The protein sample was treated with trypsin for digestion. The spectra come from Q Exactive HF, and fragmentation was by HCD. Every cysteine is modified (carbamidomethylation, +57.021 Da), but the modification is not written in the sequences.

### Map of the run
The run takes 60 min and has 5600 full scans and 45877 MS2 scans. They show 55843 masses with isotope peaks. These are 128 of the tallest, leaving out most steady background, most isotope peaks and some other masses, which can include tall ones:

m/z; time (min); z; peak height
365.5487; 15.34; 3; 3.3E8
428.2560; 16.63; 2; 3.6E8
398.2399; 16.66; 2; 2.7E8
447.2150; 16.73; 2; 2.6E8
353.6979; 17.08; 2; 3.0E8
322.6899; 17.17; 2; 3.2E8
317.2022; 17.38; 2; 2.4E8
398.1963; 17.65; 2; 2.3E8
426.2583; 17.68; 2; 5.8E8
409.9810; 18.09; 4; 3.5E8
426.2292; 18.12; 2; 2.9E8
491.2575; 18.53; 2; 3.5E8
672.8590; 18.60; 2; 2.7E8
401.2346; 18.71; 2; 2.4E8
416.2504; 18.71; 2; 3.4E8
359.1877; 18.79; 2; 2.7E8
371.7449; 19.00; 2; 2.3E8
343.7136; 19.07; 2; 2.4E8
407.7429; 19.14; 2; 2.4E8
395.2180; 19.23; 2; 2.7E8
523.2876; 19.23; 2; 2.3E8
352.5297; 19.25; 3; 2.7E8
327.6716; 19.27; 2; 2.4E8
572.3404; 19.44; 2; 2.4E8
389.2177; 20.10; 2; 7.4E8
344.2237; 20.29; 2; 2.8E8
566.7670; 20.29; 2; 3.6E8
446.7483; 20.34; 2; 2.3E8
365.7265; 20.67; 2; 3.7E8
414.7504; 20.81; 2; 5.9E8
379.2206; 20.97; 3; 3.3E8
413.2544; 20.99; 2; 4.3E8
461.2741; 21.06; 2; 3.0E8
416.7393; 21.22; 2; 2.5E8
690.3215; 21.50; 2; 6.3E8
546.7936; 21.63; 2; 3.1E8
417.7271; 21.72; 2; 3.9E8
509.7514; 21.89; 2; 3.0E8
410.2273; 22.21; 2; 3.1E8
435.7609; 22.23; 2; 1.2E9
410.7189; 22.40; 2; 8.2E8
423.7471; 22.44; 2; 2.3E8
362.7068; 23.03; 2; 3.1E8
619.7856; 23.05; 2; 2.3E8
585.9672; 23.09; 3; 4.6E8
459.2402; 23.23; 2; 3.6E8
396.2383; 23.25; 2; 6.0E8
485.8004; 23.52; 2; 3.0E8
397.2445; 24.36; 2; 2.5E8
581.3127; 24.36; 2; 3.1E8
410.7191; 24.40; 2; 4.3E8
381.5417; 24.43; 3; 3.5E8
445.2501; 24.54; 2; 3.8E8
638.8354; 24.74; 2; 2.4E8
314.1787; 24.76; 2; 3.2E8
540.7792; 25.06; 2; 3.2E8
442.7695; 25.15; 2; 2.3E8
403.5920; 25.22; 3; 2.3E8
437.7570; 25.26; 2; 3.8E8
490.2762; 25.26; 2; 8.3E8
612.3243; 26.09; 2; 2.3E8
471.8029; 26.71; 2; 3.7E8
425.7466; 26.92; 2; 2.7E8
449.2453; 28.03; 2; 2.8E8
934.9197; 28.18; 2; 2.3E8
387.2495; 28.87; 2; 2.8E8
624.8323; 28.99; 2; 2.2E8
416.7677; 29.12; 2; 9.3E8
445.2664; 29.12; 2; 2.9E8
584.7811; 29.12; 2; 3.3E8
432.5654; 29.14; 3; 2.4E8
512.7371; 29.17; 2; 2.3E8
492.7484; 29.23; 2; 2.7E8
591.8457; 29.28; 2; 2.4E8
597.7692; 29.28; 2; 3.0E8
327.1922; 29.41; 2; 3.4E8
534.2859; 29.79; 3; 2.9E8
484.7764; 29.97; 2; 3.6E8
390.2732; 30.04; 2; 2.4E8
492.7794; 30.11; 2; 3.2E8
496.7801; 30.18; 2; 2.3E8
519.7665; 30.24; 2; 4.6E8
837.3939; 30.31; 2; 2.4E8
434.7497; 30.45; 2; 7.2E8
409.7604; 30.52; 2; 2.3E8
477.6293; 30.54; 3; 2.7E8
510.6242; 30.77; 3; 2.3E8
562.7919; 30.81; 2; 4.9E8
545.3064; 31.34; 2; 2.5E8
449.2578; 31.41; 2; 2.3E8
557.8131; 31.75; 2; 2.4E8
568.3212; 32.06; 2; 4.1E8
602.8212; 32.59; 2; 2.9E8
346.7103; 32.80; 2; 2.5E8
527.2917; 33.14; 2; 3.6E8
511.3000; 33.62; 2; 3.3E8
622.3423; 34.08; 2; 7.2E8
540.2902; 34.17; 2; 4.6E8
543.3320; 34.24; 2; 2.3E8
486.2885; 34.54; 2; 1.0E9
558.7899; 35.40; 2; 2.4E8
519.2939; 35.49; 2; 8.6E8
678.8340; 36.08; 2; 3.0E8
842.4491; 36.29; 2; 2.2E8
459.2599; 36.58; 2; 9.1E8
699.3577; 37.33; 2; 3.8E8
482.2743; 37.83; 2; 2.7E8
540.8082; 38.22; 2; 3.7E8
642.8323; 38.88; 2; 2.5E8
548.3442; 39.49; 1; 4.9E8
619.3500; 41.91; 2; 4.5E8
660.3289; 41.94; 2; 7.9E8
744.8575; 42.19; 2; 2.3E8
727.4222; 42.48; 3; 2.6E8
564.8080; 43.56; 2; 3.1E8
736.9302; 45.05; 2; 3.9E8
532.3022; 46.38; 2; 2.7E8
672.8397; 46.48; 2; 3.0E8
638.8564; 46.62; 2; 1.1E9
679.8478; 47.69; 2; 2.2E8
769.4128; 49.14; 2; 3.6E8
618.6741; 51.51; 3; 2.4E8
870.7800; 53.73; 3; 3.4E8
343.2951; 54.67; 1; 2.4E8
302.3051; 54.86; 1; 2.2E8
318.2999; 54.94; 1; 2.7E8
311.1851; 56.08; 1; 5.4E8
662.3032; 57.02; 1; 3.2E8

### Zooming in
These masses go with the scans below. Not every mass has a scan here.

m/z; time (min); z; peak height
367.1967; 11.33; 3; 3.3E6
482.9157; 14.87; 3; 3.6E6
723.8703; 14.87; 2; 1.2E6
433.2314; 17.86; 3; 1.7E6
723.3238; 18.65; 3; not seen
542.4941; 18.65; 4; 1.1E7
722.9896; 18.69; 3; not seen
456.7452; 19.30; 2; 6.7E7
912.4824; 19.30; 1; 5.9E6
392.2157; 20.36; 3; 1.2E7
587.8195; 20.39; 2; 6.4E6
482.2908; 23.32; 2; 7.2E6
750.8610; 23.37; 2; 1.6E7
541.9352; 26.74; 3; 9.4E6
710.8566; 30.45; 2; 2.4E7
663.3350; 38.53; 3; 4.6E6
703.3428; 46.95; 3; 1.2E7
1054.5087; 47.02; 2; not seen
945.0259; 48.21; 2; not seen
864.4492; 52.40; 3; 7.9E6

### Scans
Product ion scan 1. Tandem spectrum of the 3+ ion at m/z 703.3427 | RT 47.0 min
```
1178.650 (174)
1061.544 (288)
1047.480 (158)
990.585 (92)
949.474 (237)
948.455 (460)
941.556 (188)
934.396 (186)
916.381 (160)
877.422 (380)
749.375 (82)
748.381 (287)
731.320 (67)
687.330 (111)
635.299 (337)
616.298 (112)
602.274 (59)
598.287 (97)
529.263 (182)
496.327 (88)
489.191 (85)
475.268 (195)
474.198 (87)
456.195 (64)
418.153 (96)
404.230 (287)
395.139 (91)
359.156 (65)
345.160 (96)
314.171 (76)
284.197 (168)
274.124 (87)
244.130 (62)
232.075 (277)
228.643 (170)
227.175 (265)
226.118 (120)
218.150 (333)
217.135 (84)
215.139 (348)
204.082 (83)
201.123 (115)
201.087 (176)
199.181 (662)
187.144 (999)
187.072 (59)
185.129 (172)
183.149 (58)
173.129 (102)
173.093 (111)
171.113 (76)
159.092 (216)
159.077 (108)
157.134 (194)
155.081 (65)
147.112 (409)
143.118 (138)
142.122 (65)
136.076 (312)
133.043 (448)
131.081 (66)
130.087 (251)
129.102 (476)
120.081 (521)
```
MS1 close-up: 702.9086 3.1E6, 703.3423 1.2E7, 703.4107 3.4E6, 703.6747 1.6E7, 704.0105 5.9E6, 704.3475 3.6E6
Candidate: DKDAVSACSLLAEICAWAK (99%)
Peak identities:
* 129.102 = y1-H2O
* 948.455 = y8
* 133.043 = immonium C(cam)
* 147.112 = y1
* 877.422 = y7
* 635.299 = y5
* 218.150 = y2
* 1061.544 = y9
* 748.381 = y6
* 404.230 = y3
* 130.087 = y1-NH3
* 159.092 = immonium W
* 475.268 = y4
* 934.396 = b9
* 529.263 = b5
* 916.381 = b9-H2O
* 1047.480 = b10
* 226.118 = b2-H2O
* 201.123 = y2-NH3
* 616.298 = b6
* 687.330 = b7
* 598.287 = b6-H2O
* 345.160 = internal ICA
* 418.153 = internal CAW
* 489.191 = internal CAWA
* 314.171 = internal LAE
* 359.156 = b3
* 244.130 = b2

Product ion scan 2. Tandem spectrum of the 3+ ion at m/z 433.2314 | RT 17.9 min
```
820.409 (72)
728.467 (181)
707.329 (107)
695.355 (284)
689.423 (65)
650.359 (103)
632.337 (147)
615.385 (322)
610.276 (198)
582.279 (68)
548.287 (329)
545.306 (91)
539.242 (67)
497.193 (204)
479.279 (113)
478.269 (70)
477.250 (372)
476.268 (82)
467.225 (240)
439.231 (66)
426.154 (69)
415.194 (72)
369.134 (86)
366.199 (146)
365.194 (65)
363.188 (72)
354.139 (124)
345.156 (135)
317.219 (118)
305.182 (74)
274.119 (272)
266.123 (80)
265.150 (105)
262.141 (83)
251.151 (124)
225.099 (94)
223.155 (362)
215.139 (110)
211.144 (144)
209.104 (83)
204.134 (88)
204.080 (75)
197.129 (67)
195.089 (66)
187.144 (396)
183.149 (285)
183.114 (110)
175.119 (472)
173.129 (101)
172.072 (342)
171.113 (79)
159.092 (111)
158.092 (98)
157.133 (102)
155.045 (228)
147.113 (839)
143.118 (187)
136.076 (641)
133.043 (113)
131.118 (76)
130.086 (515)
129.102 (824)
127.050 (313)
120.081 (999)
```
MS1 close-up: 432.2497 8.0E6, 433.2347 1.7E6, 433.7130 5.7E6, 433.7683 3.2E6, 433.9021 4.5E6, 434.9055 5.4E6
Candidate: ICAHGAPIITDK with an M+2 precursor (99%)
Peak identities:
* 147.113 = y1
* 129.102 = y1-H2O
* 130.086 = y1-NH3
* 274.119 = b2
* 610.276 = b6
* 345.156 = b3
* 133.043 = immonium C(cam)
* 707.329 = b7
* 262.141 = y2
* 476.268 = y4
* 363.188 = y3
* 820.409 = b8
* 582.279 = a6
* 539.242 = b5

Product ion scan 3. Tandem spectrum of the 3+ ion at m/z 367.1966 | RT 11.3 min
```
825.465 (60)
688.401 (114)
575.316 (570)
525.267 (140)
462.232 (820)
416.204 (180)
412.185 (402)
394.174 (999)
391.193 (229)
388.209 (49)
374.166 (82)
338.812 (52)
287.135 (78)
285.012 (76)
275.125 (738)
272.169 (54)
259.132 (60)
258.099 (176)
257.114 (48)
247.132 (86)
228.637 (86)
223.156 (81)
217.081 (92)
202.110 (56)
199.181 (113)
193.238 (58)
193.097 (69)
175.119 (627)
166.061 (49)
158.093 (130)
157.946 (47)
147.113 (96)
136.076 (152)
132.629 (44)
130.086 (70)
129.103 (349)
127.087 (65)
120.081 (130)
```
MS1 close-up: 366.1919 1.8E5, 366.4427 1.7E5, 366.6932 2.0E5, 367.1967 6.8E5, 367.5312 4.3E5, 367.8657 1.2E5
Candidate: HHHLLASER (99%)
Peak identities:
* 394.174 = b3-H2O
* 462.232 = y4
* 275.125 = b2
* 175.119 = y1
* 575.316 = y5
* 412.185 = b3
* 391.193 = y3
* 525.267 = b4
* 158.093 = y1-NH3
* 688.401 = y6
* 217.081 = internal SE
* 247.132 = a2
* 374.166 = y3-NH3
* 287.135 = y2-NH3
* 825.465 = y7
* 388.209 = internal HHL
* 257.114 = b2-H2O

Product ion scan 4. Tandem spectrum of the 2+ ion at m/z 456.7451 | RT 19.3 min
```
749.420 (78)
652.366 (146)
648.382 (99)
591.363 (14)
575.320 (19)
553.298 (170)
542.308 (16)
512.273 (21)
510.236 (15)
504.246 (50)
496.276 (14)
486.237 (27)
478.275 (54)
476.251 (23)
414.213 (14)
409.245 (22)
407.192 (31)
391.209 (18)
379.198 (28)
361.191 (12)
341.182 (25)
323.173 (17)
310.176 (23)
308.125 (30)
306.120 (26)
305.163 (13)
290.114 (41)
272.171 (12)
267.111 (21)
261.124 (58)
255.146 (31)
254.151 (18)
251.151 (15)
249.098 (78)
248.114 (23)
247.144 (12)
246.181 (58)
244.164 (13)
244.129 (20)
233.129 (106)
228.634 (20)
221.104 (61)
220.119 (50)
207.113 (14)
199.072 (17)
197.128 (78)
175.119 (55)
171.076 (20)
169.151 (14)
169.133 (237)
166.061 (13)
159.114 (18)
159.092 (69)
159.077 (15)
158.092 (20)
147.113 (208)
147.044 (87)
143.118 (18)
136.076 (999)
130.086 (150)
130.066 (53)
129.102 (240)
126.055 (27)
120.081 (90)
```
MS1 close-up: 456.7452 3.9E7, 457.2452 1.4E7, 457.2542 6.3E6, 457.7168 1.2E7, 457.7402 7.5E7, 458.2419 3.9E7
Candidate: YPVGSYVK (99%)
Peak identities:
* 136.076 = immonium Y
* 129.102 = y1-H2O
* 169.133 = internal PV-CO
* 147.113 = y1
* 553.298 = y5
* 130.086 = y1-NH3
* 652.366 = y6
* 233.129 = a2
* 197.128 = internal PV
* 749.420 = y7
* 261.124 = b2
* 246.181 = y2
* 504.246 = b5
* 290.114 = internal GSY-H2O
* 407.192 = internal VGSY
* 308.125 = internal GSY
* 486.237 = b5-H2O
* 341.182 = internal PVGS
* 476.251 = a5
* 409.245 = y3
* 244.129 = internal VGS
* 254.151 = internal PVG
* 496.276 = y4

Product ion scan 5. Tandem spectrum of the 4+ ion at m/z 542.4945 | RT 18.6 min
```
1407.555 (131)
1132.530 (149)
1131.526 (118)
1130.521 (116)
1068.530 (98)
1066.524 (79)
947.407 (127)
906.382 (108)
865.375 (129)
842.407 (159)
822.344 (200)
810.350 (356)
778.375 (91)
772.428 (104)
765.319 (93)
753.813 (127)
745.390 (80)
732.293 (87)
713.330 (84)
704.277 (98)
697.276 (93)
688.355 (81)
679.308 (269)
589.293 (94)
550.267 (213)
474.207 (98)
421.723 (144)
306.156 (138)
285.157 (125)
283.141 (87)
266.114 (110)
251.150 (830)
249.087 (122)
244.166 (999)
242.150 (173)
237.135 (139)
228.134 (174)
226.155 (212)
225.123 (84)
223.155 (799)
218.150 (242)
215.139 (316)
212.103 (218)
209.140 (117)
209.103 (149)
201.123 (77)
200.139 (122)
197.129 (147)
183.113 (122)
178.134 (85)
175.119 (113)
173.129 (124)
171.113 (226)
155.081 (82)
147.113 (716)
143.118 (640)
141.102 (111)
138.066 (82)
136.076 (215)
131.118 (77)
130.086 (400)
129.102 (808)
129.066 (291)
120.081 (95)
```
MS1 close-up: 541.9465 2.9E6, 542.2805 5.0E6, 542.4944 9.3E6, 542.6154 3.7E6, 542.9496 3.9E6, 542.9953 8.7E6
Candidate: AGINPAHVDSEEHMESNMAK (99%)
Peak identities:
* 129.102 = y1-H2O
* 147.113 = y1
* 130.086 = y1-NH3
* 810.350 = y7
* 129.066 = b2
* 679.308 = y6
* 218.150 = y2
* 550.267 = y5
* 822.344 = y14^2
* 242.150 = b3
* 306.156 = internal PAH
* 1407.555 = y12
* 753.813 = y13^2
* 947.407 = y8
* 285.157 = internal GIN
* 200.139 = y2-H2O
* 906.382 = y16^2
* 474.207 = y8^2
* 704.277 = y12^2
* 283.141 = internal NPA
* 201.123 = y2-NH3

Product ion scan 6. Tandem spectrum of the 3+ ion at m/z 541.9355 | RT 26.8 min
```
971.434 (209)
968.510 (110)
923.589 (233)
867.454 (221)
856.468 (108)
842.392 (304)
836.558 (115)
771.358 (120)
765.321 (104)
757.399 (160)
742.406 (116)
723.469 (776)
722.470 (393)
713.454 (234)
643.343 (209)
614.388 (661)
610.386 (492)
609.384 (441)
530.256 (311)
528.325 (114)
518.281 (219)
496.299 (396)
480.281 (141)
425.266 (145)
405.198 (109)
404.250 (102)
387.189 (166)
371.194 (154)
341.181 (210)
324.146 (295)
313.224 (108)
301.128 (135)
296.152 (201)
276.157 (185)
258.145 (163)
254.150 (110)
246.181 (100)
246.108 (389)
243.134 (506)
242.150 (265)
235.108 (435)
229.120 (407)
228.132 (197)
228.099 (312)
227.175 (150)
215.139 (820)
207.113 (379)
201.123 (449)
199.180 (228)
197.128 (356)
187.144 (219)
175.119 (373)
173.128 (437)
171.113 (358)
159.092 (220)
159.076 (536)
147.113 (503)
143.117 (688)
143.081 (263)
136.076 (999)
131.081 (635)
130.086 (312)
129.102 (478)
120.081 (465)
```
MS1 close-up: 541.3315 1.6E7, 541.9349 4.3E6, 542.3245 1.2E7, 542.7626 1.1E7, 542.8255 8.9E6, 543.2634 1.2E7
Candidate: AYYHETVEILEEK (99%)
Peak identities:
* 136.076 = immonium Y
* 147.113 = y1
* 129.102 = y1-H2O
* 235.108 = b2
* 207.113 = a2
* 130.086 = y1-NH3
* 518.281 = y4
* 276.157 = y2
* 387.189 = y3-H2O
* 258.145 = y2-H2O
* 405.198 = y3
* 765.321 = b6
Likely also present: SASILIAHLR (2+, m/z 540.83): b2 159.076, y1 175.119, b3 246.108, y4 496.299, y5 609.384, y6 722.470

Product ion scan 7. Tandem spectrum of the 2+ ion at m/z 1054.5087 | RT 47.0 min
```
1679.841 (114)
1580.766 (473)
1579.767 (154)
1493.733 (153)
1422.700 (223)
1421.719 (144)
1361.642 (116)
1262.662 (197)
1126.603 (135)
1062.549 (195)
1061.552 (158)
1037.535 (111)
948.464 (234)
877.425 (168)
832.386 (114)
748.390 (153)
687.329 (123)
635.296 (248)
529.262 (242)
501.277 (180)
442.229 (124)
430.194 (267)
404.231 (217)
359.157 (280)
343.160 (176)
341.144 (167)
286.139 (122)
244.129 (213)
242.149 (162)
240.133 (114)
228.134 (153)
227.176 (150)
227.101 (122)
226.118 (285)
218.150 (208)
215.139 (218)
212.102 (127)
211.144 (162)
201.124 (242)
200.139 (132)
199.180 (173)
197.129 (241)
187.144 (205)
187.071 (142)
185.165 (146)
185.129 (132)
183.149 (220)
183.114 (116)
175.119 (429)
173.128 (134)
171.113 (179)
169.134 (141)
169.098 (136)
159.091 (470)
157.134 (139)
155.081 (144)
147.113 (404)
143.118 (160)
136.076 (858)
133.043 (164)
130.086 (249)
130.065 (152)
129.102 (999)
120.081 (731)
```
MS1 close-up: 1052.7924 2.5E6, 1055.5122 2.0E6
Same neutral mass as scan 1, at another charge and at about the same time. Recurring here: scan 1's y1, y2, y3, y5, y6, y7, y8 and y9.
Candidate: DKDAVSACSLLAEICAWAK (99%)
Peak identities:
* 129.102 = y1-H2O
* 159.091 = immonium W
* 147.113 = y1
* 226.118 = b2-H2O
* 359.157 = b3
* 430.194 = b4
* 130.086 = y1-NH3
* 635.296 = y5
* 529.262 = b5
* 201.124 = y2-NH3
* 948.464 = y8
* 404.231 = y3
* 244.129 = b2
* 218.150 = y2
* 1062.549 = y9 M+1
* 877.425 = y7
* 341.144 = b3-H2O
* 133.043 = immonium C(cam)
* 1061.552 = y9
* 1579.767 = y14
* 748.390 = y6
* 200.139 = y2-H2O
* 687.329 = b7
* 227.101 = b2-NH3
* 286.139 = internal DAV

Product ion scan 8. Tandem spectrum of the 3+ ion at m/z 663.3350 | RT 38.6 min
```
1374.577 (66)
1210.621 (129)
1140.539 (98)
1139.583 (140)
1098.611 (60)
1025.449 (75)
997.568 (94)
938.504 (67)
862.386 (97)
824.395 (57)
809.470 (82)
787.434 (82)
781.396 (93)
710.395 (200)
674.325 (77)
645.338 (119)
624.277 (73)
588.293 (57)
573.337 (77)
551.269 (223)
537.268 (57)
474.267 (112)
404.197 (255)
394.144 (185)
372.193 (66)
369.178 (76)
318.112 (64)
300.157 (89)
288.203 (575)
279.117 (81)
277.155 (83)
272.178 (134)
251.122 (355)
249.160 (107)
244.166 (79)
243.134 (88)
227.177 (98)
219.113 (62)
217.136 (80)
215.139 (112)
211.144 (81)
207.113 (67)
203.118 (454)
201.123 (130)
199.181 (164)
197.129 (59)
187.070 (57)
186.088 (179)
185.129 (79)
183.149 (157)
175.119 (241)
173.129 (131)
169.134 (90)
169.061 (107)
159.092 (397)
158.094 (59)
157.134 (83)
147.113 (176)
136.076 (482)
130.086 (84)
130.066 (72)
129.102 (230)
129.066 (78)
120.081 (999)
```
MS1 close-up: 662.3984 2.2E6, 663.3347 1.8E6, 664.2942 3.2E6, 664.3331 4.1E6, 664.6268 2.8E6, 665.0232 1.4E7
Candidate: FMDALSLASNEVHVADIR (99%)
Peak identities:
* 120.081 = immonium F
* 288.203 = y2
* 251.122 = a2
* 175.119 = y1
* 710.395 = y6
* 394.144 = b3
* 1139.583 = y10
* 1210.621 = y11
* 474.267 = y4
* 300.157 = internal DAL
* 809.470 = y7
* 279.117 = b2
* 573.337 = y5
* 938.504 = y8
* 318.112 = internal MDA
* 158.094 = y1-NH3

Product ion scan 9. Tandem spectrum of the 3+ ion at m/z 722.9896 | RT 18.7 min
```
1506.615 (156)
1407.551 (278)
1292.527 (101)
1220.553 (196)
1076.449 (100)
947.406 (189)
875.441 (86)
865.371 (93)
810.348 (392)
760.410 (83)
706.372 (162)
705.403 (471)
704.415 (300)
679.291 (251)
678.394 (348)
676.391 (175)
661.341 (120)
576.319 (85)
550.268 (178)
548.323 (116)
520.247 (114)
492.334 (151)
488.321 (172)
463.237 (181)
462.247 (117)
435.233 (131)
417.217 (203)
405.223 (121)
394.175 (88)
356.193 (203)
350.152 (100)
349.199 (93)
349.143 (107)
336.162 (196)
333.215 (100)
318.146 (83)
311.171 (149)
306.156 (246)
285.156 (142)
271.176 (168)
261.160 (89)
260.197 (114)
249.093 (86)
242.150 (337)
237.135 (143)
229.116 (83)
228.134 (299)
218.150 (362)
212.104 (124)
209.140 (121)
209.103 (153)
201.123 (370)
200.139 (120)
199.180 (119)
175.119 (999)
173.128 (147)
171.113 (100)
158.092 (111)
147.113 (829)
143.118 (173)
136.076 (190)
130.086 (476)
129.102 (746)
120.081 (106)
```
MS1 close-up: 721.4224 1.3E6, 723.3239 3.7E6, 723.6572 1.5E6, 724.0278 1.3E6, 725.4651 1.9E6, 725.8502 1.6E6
Same neutral mass as scan 5, at another charge and at about the same time. The peaks in common include scan 5's b3, y1, y2, y5, y7, y8 and y12.
Candidate: AGINPAHVDSEEHMESNMAK (99%)
Peak identities:
* 147.113 = y1
* 129.102 = y1-H2O
* 130.086 = y1-NH3
* 810.348 = y7
* 201.123 = y2-NH3
* 218.150 = y2
* 242.150 = b3
* 1407.551 = y12
* 306.156 = internal PAH
* 356.193 = b4
* 1220.553 = b12
* 947.406 = y8
* 463.237 = y4
* 550.268 = y5
* 1506.615 = y13
* 285.156 = internal GIN
* 435.233 = b5-H2O
* 405.223 = internal PAHV
* 200.139 = y2-H2O
* 661.341 = b7
* 1292.527 = y11
* 1076.449 = y9
* 875.441 = b9
* 760.410 = b8

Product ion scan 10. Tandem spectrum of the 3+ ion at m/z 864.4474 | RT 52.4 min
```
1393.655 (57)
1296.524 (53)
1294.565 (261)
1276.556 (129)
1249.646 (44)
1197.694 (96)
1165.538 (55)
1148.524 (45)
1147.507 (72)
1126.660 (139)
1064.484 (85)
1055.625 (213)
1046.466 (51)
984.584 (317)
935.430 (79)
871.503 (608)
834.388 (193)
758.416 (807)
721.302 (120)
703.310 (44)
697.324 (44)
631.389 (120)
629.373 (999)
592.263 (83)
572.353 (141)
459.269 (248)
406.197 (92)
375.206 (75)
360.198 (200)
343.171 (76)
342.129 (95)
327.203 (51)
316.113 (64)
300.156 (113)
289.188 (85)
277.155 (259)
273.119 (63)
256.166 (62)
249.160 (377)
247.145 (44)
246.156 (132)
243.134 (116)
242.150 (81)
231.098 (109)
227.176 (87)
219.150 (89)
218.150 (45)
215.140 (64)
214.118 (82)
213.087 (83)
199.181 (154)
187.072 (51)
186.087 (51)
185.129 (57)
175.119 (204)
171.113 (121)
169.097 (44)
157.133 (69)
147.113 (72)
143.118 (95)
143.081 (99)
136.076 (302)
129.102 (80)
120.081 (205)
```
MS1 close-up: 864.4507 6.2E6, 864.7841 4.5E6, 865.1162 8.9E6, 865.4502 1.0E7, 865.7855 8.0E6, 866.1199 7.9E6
Candidate: YLEGEEITETEVAAALIEGIVNAR with an M+1 precursor (99%)
Peak identities:
* 629.373 = y6
* 758.416 = y7
* 871.503 = y8
* 249.160 = a2
* 984.584 = y9
* 136.076 = immonium Y
* 1294.565 = b11
* 277.155 = b2
* 459.269 = y4
* 1055.625 = y10
* 175.119 = y1
* 360.198 = y3
* 834.388 = b7
* 199.181 = internal LI-CO
* 572.353 = y5
* 1126.660 = y11
* 246.156 = y2
* 1276.556 = b11-H2O
* 171.113 = internal VA
* 721.302 = b6
* 243.134 = internal LE
* 300.156 = internal LEG
* 231.098 = internal TE
* 143.081 = internal AA
* 1197.694 = y12
* 143.118 = internal VA-CO
* 406.197 = b3
* 227.176 = internal LI
* 1064.484 = b9
* 592.263 = b5
* 213.087 = internal TE-H2O
* 214.118 = internal VN
* 242.150 = internal VAA
* 935.430 = b8
* 343.171 = y3-NH3
* 1147.507 = b10-H2O
* 157.133 = internal AL-CO
* 316.113 = internal EGE
* 215.140 = internal IT
* 256.166 = internal AAL
* 185.129 = internal AL
* 1393.655 = b12
* 1165.538 = b10
* 1046.466 = b9-H2O
* 187.072 = internal EG
* 186.087 = internal NA
* 327.203 = internal IVN

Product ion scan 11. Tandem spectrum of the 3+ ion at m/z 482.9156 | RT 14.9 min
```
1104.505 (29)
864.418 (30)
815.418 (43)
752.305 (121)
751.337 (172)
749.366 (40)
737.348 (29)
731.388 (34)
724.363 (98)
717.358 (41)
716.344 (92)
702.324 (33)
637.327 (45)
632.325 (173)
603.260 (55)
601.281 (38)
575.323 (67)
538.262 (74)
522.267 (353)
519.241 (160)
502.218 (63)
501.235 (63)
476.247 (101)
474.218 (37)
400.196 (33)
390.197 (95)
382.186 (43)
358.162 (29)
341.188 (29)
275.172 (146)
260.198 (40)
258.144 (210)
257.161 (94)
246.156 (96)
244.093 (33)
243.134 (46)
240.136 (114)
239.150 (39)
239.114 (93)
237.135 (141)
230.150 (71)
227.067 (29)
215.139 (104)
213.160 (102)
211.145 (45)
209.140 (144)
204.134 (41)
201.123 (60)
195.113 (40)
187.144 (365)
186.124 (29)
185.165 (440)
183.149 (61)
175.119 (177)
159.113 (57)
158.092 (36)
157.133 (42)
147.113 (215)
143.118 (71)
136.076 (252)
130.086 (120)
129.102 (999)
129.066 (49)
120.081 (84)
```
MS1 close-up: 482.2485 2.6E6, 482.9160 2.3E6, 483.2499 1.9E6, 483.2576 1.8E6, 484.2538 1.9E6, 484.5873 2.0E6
Candidate: ITKEDEVIEDQK (99%)
Peak identities:
* 129.102 = y1-H2O
* 187.144 = a2
* 147.113 = y1
* 258.144 = y2-NH3
* 632.325 = y5
* 519.241 = y4
* 275.172 = y2
* 130.086 = y1-NH3
* 215.139 = b2
* 390.197 = y3
* 257.161 = y2-H2O
* 716.344 = b6
* 501.235 = y4-H2O
* 502.218 = y4-NH3
* 815.418 = b7
* 474.218 = internal TKED
* 731.388 = y6
* 358.162 = internal IED
* 1104.505 = y9

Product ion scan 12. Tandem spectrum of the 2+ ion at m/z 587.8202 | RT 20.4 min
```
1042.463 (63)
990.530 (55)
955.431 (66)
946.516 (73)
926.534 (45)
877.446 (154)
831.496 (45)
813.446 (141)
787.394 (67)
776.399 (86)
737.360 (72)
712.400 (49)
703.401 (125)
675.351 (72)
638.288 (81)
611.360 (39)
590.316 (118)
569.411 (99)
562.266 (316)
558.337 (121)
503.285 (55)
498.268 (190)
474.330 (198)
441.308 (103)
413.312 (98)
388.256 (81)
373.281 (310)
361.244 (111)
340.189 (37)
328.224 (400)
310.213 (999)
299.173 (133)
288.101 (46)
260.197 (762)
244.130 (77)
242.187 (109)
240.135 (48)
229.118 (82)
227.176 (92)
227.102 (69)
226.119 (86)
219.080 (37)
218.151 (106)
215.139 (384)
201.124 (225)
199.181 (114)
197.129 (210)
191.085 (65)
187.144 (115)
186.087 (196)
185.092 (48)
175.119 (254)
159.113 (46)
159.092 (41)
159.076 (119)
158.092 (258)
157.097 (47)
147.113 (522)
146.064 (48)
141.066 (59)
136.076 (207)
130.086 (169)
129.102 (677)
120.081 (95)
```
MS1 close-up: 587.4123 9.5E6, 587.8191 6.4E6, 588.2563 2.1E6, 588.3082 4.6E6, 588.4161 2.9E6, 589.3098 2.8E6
Candidate: DLDKLSN(+0.98)GLAK (99%)
Peak identities:
* 129.102 = y1-H2O
* 147.113 = y1
* 201.124 = a2
* 130.086 = y1-NH3
* 703.401 = y7
* 590.316 = y6
* 218.151 = y2
* 229.118 = b2
* 388.256 = y4
* 946.516 = y9
* 787.394 = b7
* 503.285 = y5
* 831.496 = y8

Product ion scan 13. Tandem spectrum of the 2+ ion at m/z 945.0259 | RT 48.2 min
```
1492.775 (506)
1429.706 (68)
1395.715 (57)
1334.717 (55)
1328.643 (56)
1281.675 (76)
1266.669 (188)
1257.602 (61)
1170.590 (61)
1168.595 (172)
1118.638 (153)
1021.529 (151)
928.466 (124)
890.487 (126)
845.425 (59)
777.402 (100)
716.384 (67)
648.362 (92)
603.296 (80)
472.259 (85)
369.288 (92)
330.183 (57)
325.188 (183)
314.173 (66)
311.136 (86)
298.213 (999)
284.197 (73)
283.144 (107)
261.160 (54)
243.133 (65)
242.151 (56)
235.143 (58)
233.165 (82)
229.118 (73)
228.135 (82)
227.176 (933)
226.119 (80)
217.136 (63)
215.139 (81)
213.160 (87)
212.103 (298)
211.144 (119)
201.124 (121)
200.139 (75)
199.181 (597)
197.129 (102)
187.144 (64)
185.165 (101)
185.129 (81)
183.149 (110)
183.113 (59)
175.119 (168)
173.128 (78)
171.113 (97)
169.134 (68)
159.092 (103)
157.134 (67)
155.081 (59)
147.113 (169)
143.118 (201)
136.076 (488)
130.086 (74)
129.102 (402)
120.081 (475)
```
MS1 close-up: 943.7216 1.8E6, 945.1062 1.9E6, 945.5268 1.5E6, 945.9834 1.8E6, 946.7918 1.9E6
Candidate: LIAVPNLFMLETVDSVK (99%)
Peak identities:
* 298.213 = b3
* 227.176 = b2
* 199.181 = a2
* 1492.775 = y13
* 120.081 = immonium F
* 129.102 = y1-H2O
* 212.103 = internal PN
* 143.118 = internal AV-CO
* 325.188 = internal PNL
* 1168.595 = y10
* 147.113 = y1
* 1021.529 = y9
* 890.487 = y8
* 201.124 = internal TV
* 197.129 = internal VP
* 777.402 = y7
* 171.113 = internal AV
* 648.362 = y6
* 472.259 = internal PNLF
* 233.165 = internal LF-CO
* 228.135 = internal NL
* 215.139 = internal LE-CO
* 185.129 = internal IA
* 603.296 = internal PNLFM
* 173.128 = internal TV-CO
* 1281.675 = y11
* 200.139 = internal NL-CO
* 130.086 = y1-NH3
* 284.197 = internal IAV
* 169.134 = internal VP-CO
* 716.384 = internal PNLFML
* 157.134 = internal IA-CO
* 243.133 = internal LE
* 183.113 = internal TV-H2O
* 1395.715 = y12
* 261.160 = internal LF

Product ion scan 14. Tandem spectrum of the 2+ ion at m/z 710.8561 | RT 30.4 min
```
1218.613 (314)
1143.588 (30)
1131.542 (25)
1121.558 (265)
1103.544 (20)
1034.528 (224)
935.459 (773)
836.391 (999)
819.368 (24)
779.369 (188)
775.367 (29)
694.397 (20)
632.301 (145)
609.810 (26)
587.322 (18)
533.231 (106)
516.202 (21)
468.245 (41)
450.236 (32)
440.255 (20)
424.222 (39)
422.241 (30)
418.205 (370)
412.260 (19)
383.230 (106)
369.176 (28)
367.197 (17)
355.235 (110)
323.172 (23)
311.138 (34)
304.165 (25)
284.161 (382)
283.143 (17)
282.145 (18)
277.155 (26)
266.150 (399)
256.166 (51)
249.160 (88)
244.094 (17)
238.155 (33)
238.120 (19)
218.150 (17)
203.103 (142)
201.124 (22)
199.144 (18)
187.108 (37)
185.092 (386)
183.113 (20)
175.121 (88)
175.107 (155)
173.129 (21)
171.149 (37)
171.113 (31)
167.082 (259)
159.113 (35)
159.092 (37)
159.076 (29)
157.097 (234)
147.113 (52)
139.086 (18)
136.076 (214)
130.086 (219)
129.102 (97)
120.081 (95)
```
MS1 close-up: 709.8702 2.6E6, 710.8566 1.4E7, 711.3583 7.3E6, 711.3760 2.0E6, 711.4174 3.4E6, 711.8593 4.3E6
Candidate: TTPSVVGFVDGGER (99%)
Peak identities:
* 836.391 = y8
* 935.459 = y9
* 266.150 = internal PSV-H2O
* 185.092 = b2-H2O
* 284.161 = internal PSV
* 418.205 = y4
* 1218.613 = y12
* 1121.558 = y11
* 157.097 = internal VG
* 1034.528 = y10
* 779.369 = y7
* 175.107 = a2
* 632.301 = y6
* 203.103 = b2
* 533.231 = y5
* 383.230 = internal PSVV
* 129.102 = internal VG-CO
* 120.081 = immonium F
* 175.121 = y1
* 256.166 = internal VVG
* 468.245 = b5-H2O
* 171.149 = internal VV-CO
* 187.108 = internal SV
* 159.113 = internal SV-CO
* 369.176 = b4-H2O
* 609.810 = y12^2
* 304.165 = y2
* 819.368 = y8-NH3
* 516.202 = y5-NH3
* 1103.544 = y11-H2O
* 199.144 = internal VV
* 282.145 = b3-H2O
* 587.322 = internal PSVVGF
* 244.094 = internal GGE

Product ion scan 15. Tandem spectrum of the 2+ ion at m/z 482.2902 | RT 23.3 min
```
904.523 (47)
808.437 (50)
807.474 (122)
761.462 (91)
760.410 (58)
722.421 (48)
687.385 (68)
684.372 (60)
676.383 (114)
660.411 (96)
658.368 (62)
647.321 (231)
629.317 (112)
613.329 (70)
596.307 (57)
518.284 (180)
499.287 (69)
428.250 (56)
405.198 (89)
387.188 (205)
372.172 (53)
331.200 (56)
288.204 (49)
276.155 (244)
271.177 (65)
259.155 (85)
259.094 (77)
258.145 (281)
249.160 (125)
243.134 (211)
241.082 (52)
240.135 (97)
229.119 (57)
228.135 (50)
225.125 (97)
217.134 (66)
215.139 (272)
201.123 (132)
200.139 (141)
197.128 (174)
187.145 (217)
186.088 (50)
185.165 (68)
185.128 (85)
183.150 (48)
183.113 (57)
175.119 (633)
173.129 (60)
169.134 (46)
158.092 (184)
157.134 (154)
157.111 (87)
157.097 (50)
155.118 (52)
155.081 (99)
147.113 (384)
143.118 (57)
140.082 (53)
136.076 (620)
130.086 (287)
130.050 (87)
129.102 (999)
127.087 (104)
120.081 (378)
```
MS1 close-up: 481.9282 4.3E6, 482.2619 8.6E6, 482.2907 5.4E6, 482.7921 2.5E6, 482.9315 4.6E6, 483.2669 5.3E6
Candidate: RFALSTLR (99%)
Peak identities:
* 175.119 = y1
* 120.081 = immonium F
* 158.092 = y1-NH3
* 807.474 = y7
* 676.383 = b6
* 660.411 = y6
* 157.111 = y1-H2O
* 271.177 = y2-NH3
* 658.368 = b6-H2O
* 288.204 = y2

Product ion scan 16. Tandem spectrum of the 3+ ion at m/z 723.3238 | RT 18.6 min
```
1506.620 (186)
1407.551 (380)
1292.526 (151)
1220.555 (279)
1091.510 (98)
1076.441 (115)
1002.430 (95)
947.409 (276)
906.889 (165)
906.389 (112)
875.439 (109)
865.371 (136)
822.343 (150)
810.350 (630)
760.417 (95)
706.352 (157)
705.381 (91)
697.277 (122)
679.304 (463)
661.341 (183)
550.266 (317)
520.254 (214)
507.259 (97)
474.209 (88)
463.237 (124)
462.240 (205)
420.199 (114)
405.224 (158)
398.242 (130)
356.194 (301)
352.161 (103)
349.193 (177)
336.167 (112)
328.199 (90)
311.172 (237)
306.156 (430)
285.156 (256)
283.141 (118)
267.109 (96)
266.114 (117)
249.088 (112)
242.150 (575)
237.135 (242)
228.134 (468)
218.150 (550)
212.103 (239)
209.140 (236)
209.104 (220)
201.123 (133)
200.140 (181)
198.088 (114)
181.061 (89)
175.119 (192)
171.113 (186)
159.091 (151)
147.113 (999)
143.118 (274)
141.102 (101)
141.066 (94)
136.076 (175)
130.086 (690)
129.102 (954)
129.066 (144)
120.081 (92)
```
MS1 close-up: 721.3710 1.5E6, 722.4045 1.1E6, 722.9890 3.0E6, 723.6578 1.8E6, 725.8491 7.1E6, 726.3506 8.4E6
Candidate: AGINPAHVDSEEHMESNMAK with an M+1 precursor (99%)
Peak identities:
* 147.113 = y1
* 129.102 = y1-H2O
* 130.086 = y1-NH3
* 810.350 = y7
* 242.150 = b3
* 218.150 = y2
* 228.134 = internal IN
* 679.304 = y6
* 306.156 = internal PAH
* 1407.551 = y12
* 550.266 = y5
* 356.194 = b4
* 1220.555 = b12
* 947.409 = y8
* 143.118 = internal GI-CO
* 285.156 = internal GIN
* 237.135 = internal HV
* 212.103 = internal NP
* 209.140 = internal HV-CO
* 209.104 = internal AH
* 520.254 = internal PAHVD
* 171.113 = internal GI
* 1506.620 = y13
* 661.341 = b7
* 200.140 = y2-H2O
* 349.193 = y3
* 906.889 = y16^2 M+1
* 405.224 = internal PAHV
* 1292.526 = y11
* 822.343 = y14^2
* 129.066 = b2
* 201.123 = y2-NH3
* 463.237 = y4
* 283.141 = internal NPA
* 1076.441 = y9
* 420.199 = internal NPAH
* 906.389 = y16^2
* 875.439 = b9
* 352.161 = internal HVD
* 1091.510 = b11
* 507.259 = b6-NH3
* 267.109 = internal EH
* 760.417 = b8
* 328.199 = a4
* 474.209 = y8^2

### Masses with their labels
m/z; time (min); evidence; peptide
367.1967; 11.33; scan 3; HHHLLASER
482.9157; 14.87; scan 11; ITKEDEVIEDQK
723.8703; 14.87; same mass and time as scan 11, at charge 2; ITKEDEVIEDQK
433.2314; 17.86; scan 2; ICAHGAPIITDK with an M+2 precursor
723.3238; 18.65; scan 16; AGINPAHVDSEEHMESNMAK with an M+1 precursor
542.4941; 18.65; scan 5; AGINPAHVDSEEHMESNMAK
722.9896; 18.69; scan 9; AGINPAHVDSEEHMESNMAK
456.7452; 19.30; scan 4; YPVGSYVK
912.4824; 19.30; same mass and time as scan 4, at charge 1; YPVGSYVK
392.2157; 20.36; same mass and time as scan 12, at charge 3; DLDKLSN(+0.98)GLAK
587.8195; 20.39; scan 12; DLDKLSN(+0.98)GLAK
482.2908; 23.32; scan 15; RFALSTLR
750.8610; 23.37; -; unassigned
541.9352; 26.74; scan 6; AYYHETVEILEEK
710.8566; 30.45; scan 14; TTPSVVGFVDGGER
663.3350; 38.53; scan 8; FMDALSLASNEVHVADIR
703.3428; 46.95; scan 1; DKDAVSACSLLAEICAWAK
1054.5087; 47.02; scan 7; DKDAVSACSLLAEICAWAK
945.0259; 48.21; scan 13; LIAVPNLFMLETVDSVK
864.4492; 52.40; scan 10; YLEGEEITETEVAAALIEGIVNAR with an M+1 precursor